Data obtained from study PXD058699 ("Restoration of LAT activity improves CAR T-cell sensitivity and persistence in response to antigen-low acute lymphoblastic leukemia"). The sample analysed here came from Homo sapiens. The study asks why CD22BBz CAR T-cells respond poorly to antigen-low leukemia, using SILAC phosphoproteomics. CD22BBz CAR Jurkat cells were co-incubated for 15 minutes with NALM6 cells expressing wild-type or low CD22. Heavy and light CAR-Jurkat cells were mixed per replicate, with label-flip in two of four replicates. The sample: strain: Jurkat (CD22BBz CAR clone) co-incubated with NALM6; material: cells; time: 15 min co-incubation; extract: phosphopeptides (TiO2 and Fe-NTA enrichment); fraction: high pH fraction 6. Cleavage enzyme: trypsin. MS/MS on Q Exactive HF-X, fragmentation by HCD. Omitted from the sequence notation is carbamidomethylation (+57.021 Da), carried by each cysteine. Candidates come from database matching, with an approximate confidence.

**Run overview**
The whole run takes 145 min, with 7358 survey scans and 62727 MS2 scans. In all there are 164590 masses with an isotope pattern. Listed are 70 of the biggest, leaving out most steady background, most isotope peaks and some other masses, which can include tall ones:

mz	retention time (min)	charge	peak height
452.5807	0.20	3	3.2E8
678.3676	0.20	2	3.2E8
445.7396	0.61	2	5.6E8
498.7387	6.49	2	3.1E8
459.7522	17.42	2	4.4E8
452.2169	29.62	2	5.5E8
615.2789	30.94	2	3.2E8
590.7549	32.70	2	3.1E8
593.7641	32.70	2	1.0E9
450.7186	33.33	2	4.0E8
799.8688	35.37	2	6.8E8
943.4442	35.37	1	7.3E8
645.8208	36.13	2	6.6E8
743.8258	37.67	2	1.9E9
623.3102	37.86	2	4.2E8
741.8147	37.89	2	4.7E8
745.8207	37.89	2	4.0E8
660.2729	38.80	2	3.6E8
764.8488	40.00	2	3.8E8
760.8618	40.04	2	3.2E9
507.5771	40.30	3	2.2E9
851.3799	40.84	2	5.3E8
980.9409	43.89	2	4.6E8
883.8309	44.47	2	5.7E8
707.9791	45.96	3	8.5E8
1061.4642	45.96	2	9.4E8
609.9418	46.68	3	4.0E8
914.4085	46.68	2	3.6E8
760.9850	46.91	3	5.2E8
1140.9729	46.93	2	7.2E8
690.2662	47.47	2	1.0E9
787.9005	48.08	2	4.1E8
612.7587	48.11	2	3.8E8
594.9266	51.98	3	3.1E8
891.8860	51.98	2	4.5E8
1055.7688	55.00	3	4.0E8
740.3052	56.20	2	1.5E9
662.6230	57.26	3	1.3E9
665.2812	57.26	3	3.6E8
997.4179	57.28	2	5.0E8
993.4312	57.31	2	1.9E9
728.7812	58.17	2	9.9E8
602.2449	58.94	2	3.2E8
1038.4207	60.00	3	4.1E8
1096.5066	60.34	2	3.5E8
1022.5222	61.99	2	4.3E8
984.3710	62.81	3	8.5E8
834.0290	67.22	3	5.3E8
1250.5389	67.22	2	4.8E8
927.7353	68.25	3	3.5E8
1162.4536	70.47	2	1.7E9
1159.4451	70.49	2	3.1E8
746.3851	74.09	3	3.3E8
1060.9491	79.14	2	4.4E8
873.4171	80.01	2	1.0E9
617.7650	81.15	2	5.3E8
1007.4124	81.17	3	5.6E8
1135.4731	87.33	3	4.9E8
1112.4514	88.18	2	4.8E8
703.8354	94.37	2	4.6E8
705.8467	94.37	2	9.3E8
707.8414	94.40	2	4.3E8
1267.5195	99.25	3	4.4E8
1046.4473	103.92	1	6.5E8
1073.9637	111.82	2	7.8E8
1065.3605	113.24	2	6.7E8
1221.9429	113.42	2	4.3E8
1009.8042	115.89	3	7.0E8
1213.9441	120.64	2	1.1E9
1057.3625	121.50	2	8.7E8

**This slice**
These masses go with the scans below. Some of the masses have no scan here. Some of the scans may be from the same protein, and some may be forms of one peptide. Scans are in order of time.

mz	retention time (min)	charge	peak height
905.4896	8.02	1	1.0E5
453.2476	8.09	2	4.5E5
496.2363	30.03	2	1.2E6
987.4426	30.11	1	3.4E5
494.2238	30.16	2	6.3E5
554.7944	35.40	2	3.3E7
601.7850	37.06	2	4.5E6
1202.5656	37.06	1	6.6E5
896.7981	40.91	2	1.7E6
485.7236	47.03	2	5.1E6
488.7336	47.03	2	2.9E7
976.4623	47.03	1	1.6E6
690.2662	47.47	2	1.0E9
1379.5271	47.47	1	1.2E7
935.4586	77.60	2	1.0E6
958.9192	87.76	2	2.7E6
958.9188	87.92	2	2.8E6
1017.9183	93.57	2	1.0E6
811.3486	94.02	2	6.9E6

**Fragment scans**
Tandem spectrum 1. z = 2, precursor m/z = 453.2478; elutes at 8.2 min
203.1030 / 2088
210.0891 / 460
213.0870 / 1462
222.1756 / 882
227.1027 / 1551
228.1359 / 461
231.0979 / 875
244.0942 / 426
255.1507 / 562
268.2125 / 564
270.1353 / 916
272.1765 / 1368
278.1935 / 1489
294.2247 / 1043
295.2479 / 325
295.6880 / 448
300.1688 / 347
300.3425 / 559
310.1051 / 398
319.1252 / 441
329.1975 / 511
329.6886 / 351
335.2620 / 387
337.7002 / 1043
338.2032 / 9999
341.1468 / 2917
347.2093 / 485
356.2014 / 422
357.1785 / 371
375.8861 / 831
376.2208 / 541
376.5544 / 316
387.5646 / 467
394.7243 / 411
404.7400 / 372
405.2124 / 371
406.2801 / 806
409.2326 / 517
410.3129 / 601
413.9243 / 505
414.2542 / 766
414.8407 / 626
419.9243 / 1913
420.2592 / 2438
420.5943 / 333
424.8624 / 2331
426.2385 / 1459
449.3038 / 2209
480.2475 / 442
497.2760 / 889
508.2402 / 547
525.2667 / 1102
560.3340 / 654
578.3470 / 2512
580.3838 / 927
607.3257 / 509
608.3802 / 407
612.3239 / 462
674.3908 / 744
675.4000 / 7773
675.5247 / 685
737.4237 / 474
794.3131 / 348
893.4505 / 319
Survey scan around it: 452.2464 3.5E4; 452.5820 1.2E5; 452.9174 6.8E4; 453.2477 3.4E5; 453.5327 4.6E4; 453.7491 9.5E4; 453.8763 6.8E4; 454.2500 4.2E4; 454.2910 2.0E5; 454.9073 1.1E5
Rank 1: ETPENLAK[Label:2H(4)], probability 99%
Marked peaks: y6(2+) (338.2032), y6 (675.4000), internal PEN (341.1468), y5 (578.3470), y4 (449.3038), a2 (203.1030), internal PE (227.1027), b2-H2O (213.0870), internal PENLA (525.2667), y2 (222.1756), b2 (231.0979), y5-H2O (560.3340), y6-H2O(2+) (329.1975), internal NL (228.1359), internal EN (244.0942), y3 (335.2620), internal ENL (357.1785), y6-NH3(2+) (329.6886)

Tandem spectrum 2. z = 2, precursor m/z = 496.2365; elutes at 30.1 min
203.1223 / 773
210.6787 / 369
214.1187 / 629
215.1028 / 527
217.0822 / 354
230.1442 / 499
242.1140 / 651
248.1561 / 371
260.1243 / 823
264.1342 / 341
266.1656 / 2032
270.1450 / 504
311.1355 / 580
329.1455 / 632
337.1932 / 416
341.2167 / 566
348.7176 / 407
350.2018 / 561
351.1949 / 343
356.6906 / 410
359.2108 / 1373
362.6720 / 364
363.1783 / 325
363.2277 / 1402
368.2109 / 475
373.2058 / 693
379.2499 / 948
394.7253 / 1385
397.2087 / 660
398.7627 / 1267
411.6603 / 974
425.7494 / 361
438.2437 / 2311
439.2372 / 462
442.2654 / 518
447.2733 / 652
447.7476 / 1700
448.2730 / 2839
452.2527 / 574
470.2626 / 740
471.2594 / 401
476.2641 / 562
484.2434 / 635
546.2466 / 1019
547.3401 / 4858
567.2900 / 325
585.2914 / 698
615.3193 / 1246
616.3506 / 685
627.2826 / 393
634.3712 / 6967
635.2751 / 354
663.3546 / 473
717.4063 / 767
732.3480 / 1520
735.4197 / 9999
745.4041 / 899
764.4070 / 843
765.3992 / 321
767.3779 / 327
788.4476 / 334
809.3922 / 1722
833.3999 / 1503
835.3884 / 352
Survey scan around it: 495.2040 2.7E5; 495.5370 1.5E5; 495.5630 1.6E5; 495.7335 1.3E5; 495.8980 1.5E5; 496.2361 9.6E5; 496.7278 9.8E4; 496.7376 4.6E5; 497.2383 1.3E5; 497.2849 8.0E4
Rank 1: SATSVS[Phospho]LDK[Label:2H(4)], probability 99%
Marked peaks: y7-H3PO4 (735.4197), y6-H3PO4 (634.3712), y5-H3PO4 (547.3401), y4-H3PO4 (448.2730), y2 (266.1656), y6 (732.3480), y7 (833.3999), y4 (546.2466), y3 (379.2499), b3 (260.1243), b3-H2O (242.1140), b4-H2O (329.1455), y7-H3PO4(2+) (368.2109), y2-H2O (248.1561)

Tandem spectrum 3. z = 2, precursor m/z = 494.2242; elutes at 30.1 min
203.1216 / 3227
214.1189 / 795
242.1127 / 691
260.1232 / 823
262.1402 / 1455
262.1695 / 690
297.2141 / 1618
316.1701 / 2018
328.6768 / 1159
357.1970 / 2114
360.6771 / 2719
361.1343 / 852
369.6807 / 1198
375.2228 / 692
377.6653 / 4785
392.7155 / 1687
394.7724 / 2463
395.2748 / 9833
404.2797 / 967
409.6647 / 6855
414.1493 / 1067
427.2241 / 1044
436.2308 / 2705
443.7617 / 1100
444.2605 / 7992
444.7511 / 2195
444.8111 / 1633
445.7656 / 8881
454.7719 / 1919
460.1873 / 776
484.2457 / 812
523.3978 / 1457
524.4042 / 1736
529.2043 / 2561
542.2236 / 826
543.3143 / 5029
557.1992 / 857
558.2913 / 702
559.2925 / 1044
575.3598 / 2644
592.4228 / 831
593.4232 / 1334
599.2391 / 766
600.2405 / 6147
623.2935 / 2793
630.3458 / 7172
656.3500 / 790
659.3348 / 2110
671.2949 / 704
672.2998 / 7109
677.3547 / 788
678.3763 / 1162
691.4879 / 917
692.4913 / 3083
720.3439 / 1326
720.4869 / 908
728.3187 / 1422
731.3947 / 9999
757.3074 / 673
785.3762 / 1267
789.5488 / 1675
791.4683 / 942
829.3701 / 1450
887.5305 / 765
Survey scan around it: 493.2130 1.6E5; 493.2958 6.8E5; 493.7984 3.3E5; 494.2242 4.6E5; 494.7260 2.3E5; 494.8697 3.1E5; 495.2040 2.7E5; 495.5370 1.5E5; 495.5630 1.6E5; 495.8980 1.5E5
Against scan 2, this peptide measures about 4.02 Da lighter. Recurring here: scan 2's b3. Shifted by that mass: scan 2's y2 to 262.1402, y3 to 375.2228, y4 to 542.2236, y6 to 728.3187, y7 to 829.3701.
Rank 1: SATSVS[Phospho]LDK, probability 98%
Marked peaks: y7-H3PO4 (731.3947), y6-H3PO4 (630.3458), y5-H3PO4 (543.3143), y2 (262.1402), y7 (829.3701), y6 (728.3187), y4 (542.2236), b3 (260.1232), y3 (375.2228), b3-H2O (242.1127)

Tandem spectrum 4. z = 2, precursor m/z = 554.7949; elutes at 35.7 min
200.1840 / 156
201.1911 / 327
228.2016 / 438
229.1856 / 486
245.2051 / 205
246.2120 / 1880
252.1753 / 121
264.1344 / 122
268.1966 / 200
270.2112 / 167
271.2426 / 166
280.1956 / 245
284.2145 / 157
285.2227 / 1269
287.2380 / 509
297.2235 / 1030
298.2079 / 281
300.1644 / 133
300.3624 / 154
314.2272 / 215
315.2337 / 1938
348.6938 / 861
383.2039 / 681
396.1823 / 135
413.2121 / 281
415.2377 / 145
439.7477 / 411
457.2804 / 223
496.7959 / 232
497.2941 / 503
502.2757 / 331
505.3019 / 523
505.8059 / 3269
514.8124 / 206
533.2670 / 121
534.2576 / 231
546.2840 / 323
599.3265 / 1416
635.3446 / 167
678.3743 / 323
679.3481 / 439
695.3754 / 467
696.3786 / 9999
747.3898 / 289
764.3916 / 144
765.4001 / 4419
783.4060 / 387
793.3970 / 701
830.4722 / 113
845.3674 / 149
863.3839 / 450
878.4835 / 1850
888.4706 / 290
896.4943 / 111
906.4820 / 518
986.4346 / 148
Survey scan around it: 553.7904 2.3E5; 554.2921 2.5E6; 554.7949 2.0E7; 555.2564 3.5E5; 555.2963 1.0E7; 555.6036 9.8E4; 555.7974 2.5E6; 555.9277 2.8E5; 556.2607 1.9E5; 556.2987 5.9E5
Rank 1: K[Label:2H(4)]IS[Phospho]PPSYAR[Label:13C(6)], probability 99%
Marked peaks: y6 (696.3786), y7-H3PO4 (765.4001), prec-H3PO4(2+) (505.8059), b3-H3PO4 (315.2337), b2 (246.2120), y8-H3PO4 (878.4835), y5 (599.3265), y6(2+) (348.6938), y7-H3PO4(2+) (383.2039), b2-NH3 (229.1856), y7 (863.3839), y6-NH3 (679.3481), b2-H2O (228.2016), y8-H3PO4(2+) (439.7477), y4 (502.2757), prec-NH3(2+) (546.2840), y6-H2O (678.3743), b3 (413.2121), y7-H2O (845.3674), y3 (415.2377), b3-NH3 (396.1823), y5(2+) (300.1644), y2 (252.1753), b8-H3PO4 (830.4722)

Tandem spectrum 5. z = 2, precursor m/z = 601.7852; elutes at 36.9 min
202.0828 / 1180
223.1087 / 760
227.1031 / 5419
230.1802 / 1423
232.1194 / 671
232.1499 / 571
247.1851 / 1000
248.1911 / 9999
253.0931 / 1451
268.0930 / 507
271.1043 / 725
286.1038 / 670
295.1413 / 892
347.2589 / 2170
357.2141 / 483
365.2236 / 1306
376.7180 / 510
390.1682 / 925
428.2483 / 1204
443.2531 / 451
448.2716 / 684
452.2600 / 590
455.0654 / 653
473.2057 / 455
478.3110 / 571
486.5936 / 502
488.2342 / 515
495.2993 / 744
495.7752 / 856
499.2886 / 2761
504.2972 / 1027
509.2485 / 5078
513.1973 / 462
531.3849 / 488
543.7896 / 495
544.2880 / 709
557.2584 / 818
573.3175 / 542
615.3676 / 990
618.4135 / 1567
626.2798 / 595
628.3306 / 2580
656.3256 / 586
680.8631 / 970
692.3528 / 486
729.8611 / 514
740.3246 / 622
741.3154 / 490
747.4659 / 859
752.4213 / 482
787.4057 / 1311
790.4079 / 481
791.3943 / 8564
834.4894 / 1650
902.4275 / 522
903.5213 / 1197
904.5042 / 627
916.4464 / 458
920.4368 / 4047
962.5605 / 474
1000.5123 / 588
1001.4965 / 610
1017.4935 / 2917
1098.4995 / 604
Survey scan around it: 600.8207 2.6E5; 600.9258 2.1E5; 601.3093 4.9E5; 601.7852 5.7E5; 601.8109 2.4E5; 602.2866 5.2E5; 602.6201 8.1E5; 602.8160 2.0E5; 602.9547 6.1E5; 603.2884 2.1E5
Rank 1: NSS[Phospho]SESAIVPK[Label:2H(4)], probability 95%
Marked peaks: y2 (248.1911), y3 (347.2589), y8 (834.4894), y6 (618.4135), y2-H2O (230.1802), y7-H2O(2+) (365.2236), y9-H3PO4 (903.5213), b2 (202.0828), y7 (747.4659), y10-H3PO4(2+) (495.7752), b3-H3PO4 (271.1043), y9 (1001.4965), y9-H3PO4(2+) (452.2600), y5 (531.3849)

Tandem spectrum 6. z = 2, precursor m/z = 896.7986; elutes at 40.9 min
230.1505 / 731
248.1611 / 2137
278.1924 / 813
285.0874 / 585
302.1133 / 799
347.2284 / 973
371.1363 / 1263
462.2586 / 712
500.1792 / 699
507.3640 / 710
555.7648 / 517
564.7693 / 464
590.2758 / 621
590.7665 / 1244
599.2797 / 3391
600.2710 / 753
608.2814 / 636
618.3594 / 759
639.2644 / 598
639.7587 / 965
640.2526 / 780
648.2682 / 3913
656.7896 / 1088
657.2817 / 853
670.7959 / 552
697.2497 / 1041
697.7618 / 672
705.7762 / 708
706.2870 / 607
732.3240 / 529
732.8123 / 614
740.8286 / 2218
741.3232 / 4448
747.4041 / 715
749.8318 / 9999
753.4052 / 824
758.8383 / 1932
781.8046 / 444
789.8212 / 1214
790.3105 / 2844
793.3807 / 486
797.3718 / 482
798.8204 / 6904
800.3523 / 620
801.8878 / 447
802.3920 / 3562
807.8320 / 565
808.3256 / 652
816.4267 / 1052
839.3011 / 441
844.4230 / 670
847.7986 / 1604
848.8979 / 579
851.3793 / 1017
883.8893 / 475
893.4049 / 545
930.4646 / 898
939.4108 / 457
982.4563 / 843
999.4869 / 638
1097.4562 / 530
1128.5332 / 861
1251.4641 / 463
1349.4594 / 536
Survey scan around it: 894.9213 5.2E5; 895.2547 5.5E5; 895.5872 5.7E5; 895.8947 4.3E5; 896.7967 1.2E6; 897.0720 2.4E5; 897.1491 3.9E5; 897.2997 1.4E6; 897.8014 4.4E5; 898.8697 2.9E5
Rank 1: WDS[Phospho]ES[Phospho]NS[Phospho]ERDVTK, probability 99%
Marked peaks: y2 (248.1611), prec-H3PO4(2+) (847.7986), b3-H3PO4 (371.1363), y7-H3PO4 (816.4267), y11-H3PO4(2+) (697.2497), y3 (347.2284), y8-H3PO4 (930.4646), b2 (302.1133), y5 (618.3594), y2-H2O (230.1505), y6 (747.4041), y4 (462.2586), b4-H3PO4 (500.1792), y9-H3PO4 (1097.4562)

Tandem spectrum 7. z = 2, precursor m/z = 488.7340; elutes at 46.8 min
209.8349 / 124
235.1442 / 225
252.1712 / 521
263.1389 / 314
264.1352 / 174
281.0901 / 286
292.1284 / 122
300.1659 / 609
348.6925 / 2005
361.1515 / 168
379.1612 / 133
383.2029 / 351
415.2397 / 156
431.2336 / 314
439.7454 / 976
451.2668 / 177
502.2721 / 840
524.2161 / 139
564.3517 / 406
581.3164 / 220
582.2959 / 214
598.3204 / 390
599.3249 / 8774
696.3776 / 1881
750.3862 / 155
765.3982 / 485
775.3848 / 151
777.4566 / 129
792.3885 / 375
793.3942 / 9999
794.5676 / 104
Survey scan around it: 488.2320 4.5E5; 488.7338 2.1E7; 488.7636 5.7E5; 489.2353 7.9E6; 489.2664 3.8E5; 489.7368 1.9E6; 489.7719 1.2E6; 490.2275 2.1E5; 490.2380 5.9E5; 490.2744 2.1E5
Compared with scan 4, this peptide measures about 132.12 Da lighter. Shared peaks include that scan's y3, y4, y5, y5(2+), y6 and y6(2+). Shifted by that mass: scan 4's b3 to 281.0901 (b2 here).
Rank 1: IS[Phospho]PPSYAR[Label:13C(6)], probability 99%
Marked peaks: y5 (599.3249), y6(2+) (348.6925), y6 (696.3776), prec-H3PO4(2+) (439.7454), y4 (502.2721), y5(2+) (300.1659), y7-H3PO4 (765.3982), y7-H3PO4(2+) (383.2029), b2 (281.0901), y5-H2O (581.3164), y5-NH3 (582.2959), y3 (415.2397)

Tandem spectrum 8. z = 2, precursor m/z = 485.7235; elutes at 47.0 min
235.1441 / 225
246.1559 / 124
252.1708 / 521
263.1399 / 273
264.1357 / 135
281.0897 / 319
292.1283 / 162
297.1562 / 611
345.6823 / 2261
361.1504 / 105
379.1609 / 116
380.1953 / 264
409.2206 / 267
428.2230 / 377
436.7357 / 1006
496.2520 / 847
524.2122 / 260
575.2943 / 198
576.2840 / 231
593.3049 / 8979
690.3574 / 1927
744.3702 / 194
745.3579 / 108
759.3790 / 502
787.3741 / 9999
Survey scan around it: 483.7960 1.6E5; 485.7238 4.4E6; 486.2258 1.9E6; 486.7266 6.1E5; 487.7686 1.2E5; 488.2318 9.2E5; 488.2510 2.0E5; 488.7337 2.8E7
Against scan 7, this peptide measures about 6.02 Da lighter. Recurring here: that scan's b2. Shifted by that mass, divided by the ion's charge: scan 7's y3 to 409.2206, y4 to 496.2520, y5 to 593.3049, y5(2+) to 297.1562, y6 to 690.3574.
Rank 1: IS[Phospho]PPSYAR, probability 99%
Marked peaks: y5 (593.3049), y6(2+) (345.6823), y6 (690.3574), prec-H3PO4(2+) (436.7357), y4 (496.2520), y5(2+) (297.1562), y7-H3PO4 (759.3790), b2 (281.0897), y3 (409.2206), y7-H3PO4(2+) (380.1953), y5-NH3 (576.2840), y5-H2O (575.2943), y2 (246.1559)

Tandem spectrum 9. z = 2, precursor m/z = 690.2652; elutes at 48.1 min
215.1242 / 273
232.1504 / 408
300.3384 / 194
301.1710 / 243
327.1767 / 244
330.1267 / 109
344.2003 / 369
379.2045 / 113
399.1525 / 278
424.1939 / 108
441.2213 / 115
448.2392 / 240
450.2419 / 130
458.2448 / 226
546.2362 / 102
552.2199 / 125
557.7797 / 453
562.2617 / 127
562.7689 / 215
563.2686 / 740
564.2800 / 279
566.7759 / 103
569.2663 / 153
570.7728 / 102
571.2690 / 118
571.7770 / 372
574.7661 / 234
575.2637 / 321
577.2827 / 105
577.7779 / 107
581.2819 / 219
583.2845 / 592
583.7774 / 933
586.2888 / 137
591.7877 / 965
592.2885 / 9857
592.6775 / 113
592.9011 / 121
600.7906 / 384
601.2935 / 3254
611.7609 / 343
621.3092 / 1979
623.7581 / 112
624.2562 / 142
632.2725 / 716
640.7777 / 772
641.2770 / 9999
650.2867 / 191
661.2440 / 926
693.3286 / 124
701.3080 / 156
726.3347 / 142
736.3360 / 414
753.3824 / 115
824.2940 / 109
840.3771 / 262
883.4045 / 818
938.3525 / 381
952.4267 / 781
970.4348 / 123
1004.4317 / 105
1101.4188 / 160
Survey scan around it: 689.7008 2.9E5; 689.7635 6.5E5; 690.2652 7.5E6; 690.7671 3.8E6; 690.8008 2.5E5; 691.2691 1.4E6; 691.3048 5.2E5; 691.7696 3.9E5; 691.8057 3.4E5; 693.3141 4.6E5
Rank 1: S[Phospho]R[Label:13C(6)]S[Phospho]FDYNYR[Label:13C(6)], probability 99%
Marked peaks: prec-H3PO4(2+) (641.2770), y4 (621.3092), b5-H3PO4 (661.2440), y6 (883.4045), y7-H3PO4 (952.4267), y8-H3PO4(2+) (557.7797), y5 (736.3360), b2-H3PO4 (232.1504), b7-H3PO4 (938.3525), y2 (344.2003), b3-H3PO4 (399.1525), y2-NH3 (327.1767), y3 (458.2448), b8-H3PO4 (1101.4188), y3-NH3 (441.2213), b2 (330.1267)

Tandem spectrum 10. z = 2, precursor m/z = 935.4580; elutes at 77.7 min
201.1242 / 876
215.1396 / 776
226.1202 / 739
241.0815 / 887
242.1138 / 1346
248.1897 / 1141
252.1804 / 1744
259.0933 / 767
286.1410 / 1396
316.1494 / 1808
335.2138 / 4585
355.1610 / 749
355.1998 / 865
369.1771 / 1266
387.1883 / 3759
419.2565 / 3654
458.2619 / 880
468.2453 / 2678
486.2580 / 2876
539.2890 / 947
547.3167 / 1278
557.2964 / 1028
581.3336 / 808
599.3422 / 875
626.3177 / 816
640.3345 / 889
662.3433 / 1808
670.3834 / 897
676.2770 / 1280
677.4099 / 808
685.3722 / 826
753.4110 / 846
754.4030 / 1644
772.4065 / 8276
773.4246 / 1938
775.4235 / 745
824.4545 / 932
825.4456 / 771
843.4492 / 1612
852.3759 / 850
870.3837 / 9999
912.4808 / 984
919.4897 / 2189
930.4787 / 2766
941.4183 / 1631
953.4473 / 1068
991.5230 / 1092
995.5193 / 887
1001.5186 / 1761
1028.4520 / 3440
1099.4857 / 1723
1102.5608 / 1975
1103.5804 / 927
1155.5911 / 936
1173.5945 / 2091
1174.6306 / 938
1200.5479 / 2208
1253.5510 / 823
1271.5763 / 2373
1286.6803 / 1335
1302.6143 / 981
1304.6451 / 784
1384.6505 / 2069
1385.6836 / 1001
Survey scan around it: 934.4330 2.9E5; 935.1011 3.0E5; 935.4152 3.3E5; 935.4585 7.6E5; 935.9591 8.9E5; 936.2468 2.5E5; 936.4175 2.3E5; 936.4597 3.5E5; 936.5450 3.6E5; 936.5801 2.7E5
Rank 1: SIDAVIATASAPPSSS[Phospho]PGR[Label:13C(6)], probability 80%; or SIDAVIATASAPPS[Phospho]SSPGR[Label:13C(6)], probability 10%; or SIDAVIATASAPPSS[Phospho]SPGR[Label:13C(6)], probability 5%
The site of the modification is ambiguous.
Marked peaks for the first candidate: y8 (870.3837), y8-H3PO4 (772.4065), y3 (335.2138), b4 (387.1883), y10 (1028.4520), b5 (486.2580), y10-H3PO4 (930.4787), b5-H2O (468.2453), y13 (1271.5763), y12 (1200.5479), y13-H3PO4 (1173.5945), y14 (1384.6505), y12-H3PO4 (1102.5608), b3 (316.1494), y11-H3PO4 (1001.5186), y11 (1099.4857), y9 (941.4183), y9-H3PO4 (843.4492), internal DAV (286.1410), y14-H3PO4 (1286.6803), y6 (676.2770), b4-H2O (369.1771), b9-H2O (824.4545), b7 (670.3834), a5 (458.2619), b2 (201.1242), b6 (599.3422), y8-H2O (852.3759), b8-H2O (753.4110), y13-H2O (1253.5510), b6-H2O (581.3336)

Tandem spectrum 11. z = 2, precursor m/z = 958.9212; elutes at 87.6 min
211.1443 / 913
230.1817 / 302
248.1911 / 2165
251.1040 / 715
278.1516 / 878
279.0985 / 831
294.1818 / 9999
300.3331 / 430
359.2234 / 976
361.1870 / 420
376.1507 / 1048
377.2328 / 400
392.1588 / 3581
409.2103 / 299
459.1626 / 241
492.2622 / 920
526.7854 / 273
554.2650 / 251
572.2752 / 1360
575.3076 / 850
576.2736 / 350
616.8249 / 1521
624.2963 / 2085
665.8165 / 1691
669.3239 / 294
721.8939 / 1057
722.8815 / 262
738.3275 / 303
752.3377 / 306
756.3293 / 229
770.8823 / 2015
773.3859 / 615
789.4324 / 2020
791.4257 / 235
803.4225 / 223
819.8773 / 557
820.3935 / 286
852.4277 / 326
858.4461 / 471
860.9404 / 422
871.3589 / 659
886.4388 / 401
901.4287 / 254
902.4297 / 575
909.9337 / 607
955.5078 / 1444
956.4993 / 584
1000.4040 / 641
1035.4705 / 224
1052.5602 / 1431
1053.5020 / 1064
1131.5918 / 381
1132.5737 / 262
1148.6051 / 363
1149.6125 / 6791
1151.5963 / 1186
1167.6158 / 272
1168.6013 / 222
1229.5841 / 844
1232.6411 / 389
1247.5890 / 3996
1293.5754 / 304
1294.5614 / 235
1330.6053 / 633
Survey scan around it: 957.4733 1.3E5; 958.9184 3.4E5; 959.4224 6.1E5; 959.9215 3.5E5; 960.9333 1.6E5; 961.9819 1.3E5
Rank 1: DYPLT[Phospho]PPPS[Phospho]PTVDEPK[Label:2H(4)], probability 99%
Marked peaks: y11-H3PO4 (1149.6125), y11 (1247.5890), internal PLT[Phospho] (392.1588), y2 (248.1911), y11(2+) (624.2963), y7 (789.4324), y14-H3PO4(2+) (770.8823), y12-H3PO4(2+) (665.8165), y9-H3PO4 (955.5078), y10-H3PO4 (1052.5602), b5-H3PO4 (572.2752), b3 (376.1507), y3-H2O (359.2234), y4 (492.2622), internal PL (211.1443), y11-H3PO4(2+) (575.3076), y11-H2O (1229.5841), b2 (279.0985), a2 (251.1040), prec-H3PO4(2+) (909.9337), y14(2+) (819.8773), y8-H3PO4 (858.4461), y3 (377.2328), y2-H2O (230.1817), b6-H3PO4 (669.3239), y10-H3PO4(2+) (526.7854), internal PPPS[Phospho] (459.1626), y9-H2O (1035.4705)

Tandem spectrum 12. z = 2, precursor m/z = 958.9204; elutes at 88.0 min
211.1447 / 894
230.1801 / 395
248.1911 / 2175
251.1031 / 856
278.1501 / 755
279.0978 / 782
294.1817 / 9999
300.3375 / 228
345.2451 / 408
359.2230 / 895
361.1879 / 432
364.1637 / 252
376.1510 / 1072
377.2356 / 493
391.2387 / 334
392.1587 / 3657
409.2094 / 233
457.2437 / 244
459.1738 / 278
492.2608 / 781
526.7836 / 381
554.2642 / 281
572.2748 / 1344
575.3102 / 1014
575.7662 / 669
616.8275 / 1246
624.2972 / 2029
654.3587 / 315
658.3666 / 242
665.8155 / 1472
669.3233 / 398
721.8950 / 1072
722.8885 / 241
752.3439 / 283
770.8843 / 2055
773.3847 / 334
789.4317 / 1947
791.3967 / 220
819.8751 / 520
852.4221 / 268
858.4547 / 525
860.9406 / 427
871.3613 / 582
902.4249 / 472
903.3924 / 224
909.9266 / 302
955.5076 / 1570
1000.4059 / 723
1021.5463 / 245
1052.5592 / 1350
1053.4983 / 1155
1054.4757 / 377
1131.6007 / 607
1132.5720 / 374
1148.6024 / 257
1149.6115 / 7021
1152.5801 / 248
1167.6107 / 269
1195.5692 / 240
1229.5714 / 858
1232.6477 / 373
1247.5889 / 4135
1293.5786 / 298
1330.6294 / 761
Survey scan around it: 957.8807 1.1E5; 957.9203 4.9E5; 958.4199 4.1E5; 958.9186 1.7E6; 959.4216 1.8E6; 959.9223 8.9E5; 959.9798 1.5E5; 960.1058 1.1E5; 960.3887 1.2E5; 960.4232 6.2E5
The same precursor as scan 11 and at about the same time. Shared peaks include that scan's b3, y2, y3, y4, y7, y11, y11(2+) and y14(2+).
Rank 1: DYPLT[Phospho]PPPS[Phospho]PTVDEPK[Label:2H(4)], probability 99%
Marked peaks: y11-H3PO4 (1149.6115), y11 (1247.5889), internal PLT[Phospho] (392.1587), y2 (248.1911), y14-H3PO4(2+) (770.8843), y11(2+) (624.2972), y7 (789.4317), y9-H3PO4 (955.5076), y12-H3PO4(2+) (665.8155), y10-H3PO4 (1052.5592), b5-H3PO4 (572.2748), b3 (376.1510), y11-H3PO4(2+) (575.3102), y3-H2O (359.2230), internal PL (211.1447), y11-H2O (1229.5714), a2 (251.1031), b2 (279.0978), y4 (492.2608), y12-H3PO4 (1330.6294), y10(2+) (575.7662), y8-H3PO4 (858.4547), y14(2+) (819.8751), y3 (377.2356), b6-H3PO4 (669.3233), y2-H2O (230.1801), y10-H3PO4(2+) (526.7836), prec-H3PO4(2+) (909.9266), y15-H3PO4(2+) (852.4221)

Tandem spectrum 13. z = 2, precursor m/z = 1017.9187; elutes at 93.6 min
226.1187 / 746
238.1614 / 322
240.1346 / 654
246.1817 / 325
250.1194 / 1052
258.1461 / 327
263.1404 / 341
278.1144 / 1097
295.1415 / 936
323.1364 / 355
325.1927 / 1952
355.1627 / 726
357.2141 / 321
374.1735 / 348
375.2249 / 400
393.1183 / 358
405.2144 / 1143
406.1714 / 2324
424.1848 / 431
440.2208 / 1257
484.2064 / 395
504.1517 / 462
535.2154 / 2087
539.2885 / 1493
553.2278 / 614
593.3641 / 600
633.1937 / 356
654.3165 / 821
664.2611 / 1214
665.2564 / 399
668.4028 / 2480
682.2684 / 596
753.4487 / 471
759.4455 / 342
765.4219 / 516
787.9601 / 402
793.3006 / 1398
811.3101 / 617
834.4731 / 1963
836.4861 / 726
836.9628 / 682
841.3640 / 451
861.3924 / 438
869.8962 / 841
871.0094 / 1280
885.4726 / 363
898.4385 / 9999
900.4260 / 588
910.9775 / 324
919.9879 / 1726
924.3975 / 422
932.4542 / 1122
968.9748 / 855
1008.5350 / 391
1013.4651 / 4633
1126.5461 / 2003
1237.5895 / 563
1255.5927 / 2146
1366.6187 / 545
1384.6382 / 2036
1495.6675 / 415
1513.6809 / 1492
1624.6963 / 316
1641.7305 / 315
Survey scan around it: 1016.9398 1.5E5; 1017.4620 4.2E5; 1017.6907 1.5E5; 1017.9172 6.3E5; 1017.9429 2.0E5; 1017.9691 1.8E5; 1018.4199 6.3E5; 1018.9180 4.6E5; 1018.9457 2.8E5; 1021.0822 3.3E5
Rank 1: ES[Phospho]PQEEEIDPFDVDSGR[Label:13C(6)], probability 99%
Marked peaks: y8 (898.4385), y9 (1013.4651), y11 (1255.5927), y12 (1384.6382), y10 (1126.5461), y3 (325.1927), y5 (539.2885), y13 (1513.6809), y4 (440.2208), y15(2+) (869.8962), y6 (654.3165), internal PQ (226.1187), internal PQE (355.1627), b7-H3PO4 (811.3101), b5-H3PO4 (553.2278), b6-H3PO4 (682.2684), y11-H2O (1237.5895), y12-H2O (1366.6187), b4-H2O (504.1517), y15-NH3(2+) (861.3924), b4-H3PO4 (424.1848), b8-H3PO4 (924.3975), y13-H2O (1495.6675), internal PQEE (484.2064), internal S[Phospho]PQ (393.1183), b5-H2O (633.1937), y2 (238.1614), y14-NH3 (1624.6963), y14 (1641.7305)

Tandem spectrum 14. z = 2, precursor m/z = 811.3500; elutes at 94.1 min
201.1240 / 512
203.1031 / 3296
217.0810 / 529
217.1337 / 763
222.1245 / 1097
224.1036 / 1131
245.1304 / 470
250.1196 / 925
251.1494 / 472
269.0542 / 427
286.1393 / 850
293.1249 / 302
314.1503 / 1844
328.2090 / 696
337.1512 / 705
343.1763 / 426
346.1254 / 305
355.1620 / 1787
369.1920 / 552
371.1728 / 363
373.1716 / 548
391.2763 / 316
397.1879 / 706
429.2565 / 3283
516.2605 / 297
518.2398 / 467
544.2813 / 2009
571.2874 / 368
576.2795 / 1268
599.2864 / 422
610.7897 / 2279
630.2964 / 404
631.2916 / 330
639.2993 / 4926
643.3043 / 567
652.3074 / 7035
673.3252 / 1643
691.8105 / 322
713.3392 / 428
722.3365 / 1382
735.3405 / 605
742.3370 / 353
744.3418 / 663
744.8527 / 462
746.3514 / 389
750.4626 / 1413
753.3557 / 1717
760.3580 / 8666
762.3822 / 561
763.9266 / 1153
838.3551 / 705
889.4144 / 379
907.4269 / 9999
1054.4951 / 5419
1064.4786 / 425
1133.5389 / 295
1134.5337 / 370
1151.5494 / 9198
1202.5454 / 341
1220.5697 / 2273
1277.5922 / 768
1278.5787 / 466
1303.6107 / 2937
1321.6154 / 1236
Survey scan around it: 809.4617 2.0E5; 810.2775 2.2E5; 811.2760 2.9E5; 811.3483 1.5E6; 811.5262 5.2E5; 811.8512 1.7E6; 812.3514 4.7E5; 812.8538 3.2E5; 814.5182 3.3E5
Rank 1: TTTS[Phospho]PFFSEDTFR[Label:13C(6)], probability 99%
Marked peaks: y7 (907.4269), y9 (1151.5494), y6 (760.3580), y8 (1054.4951), b2 (203.1031), y3 (429.2565), y10-H3PO4(2+) (610.7897), y10-H3PO4 (1220.5697), y4 (544.2813), y5 (673.3252), y9(2+) (576.2795), y11-H3PO4 (1321.6154), b3-H2O (286.1393), internal PF-CO (217.1337), y2 (328.2090), b4-H3PO4 (373.1716), internal SE (217.0810), internal PF (245.1304), internal TS[Phospho] (269.0542), y7-H2O (889.4144), y9-H2O+i (1134.5337), internal EDT (346.1254), y9-H2O (1133.5389)

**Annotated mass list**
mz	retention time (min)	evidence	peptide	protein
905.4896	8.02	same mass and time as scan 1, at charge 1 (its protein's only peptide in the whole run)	ETPENLAK[Label:2H(4)]	FARSB (rests on one peptide)
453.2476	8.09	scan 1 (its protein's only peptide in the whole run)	ETPENLAK[Label:2H(4)]	FARSB (rests on one peptide)
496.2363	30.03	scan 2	SATSVS[Phospho]LDK[Label:2H(4)]	VPS13D
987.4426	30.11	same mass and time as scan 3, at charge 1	SATSVS[Phospho]LDK	VPS13D
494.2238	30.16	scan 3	SATSVS[Phospho]LDK	VPS13D
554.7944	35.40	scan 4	K[Label:2H(4)]IS[Phospho]PPSYAR[Label:13C(6)]	CLASRP
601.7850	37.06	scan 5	NSS[Phospho]SESAIVPK[Label:2H(4)]	VPS13D
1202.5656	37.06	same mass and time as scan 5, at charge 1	NSS[Phospho]SESAIVPK[Label:2H(4)]	VPS13D
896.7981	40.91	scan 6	WDS[Phospho]ES[Phospho]NS[Phospho]ERDVTK	NKTR
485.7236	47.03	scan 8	IS[Phospho]PPSYAR	CLASRP
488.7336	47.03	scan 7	IS[Phospho]PPSYAR[Label:13C(6)]	CLASRP
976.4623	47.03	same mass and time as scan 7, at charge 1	IS[Phospho]PPSYAR[Label:13C(6)]	CLASRP
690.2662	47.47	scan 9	S[Phospho]R[Label:13C(6)]S[Phospho]FDYNYR[Label:13C(6)]	SRSF10
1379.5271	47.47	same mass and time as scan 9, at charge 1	S[Phospho]R[Label:13C(6)]S[Phospho]FDYNYR[Label:13C(6)]	SRSF10
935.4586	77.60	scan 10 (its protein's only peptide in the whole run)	SIDAVIATASAPPSSS[Phospho]PGR[Label:13C(6)] (site uncertain)	ASH1L (rests on one peptide)
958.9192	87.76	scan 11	DYPLT[Phospho]PPPS[Phospho]PTVDEPK[Label:2H(4)]	VPS13D
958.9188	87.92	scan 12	DYPLT[Phospho]PPPS[Phospho]PTVDEPK[Label:2H(4)]	VPS13D
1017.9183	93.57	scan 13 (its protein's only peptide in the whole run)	ES[Phospho]PQEEEIDPFDVDSGR[Label:13C(6)]	TSR3 (rests on one peptide)
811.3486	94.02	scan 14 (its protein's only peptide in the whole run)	TTTS[Phospho]PFFSEDTFR[Label:13C(6)]	ZNF827 (rests on one peptide)

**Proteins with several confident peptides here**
- Scans 2, 3, 5, 11 and 12: 3 peptides of Intermembrane lipid transfer protein VPS13D (VPS13D, Q5THJ4). These scans cover residues 1062-1070, 1757-1772 and 2433-2443 of its 4388 residues.
- Scans 4, 7 and 8: 2 peptides of CLK4-associating serine/arginine rich protein (CLASRP, Q8N2M8). These scans cover residues 283-291 of its 674 residues.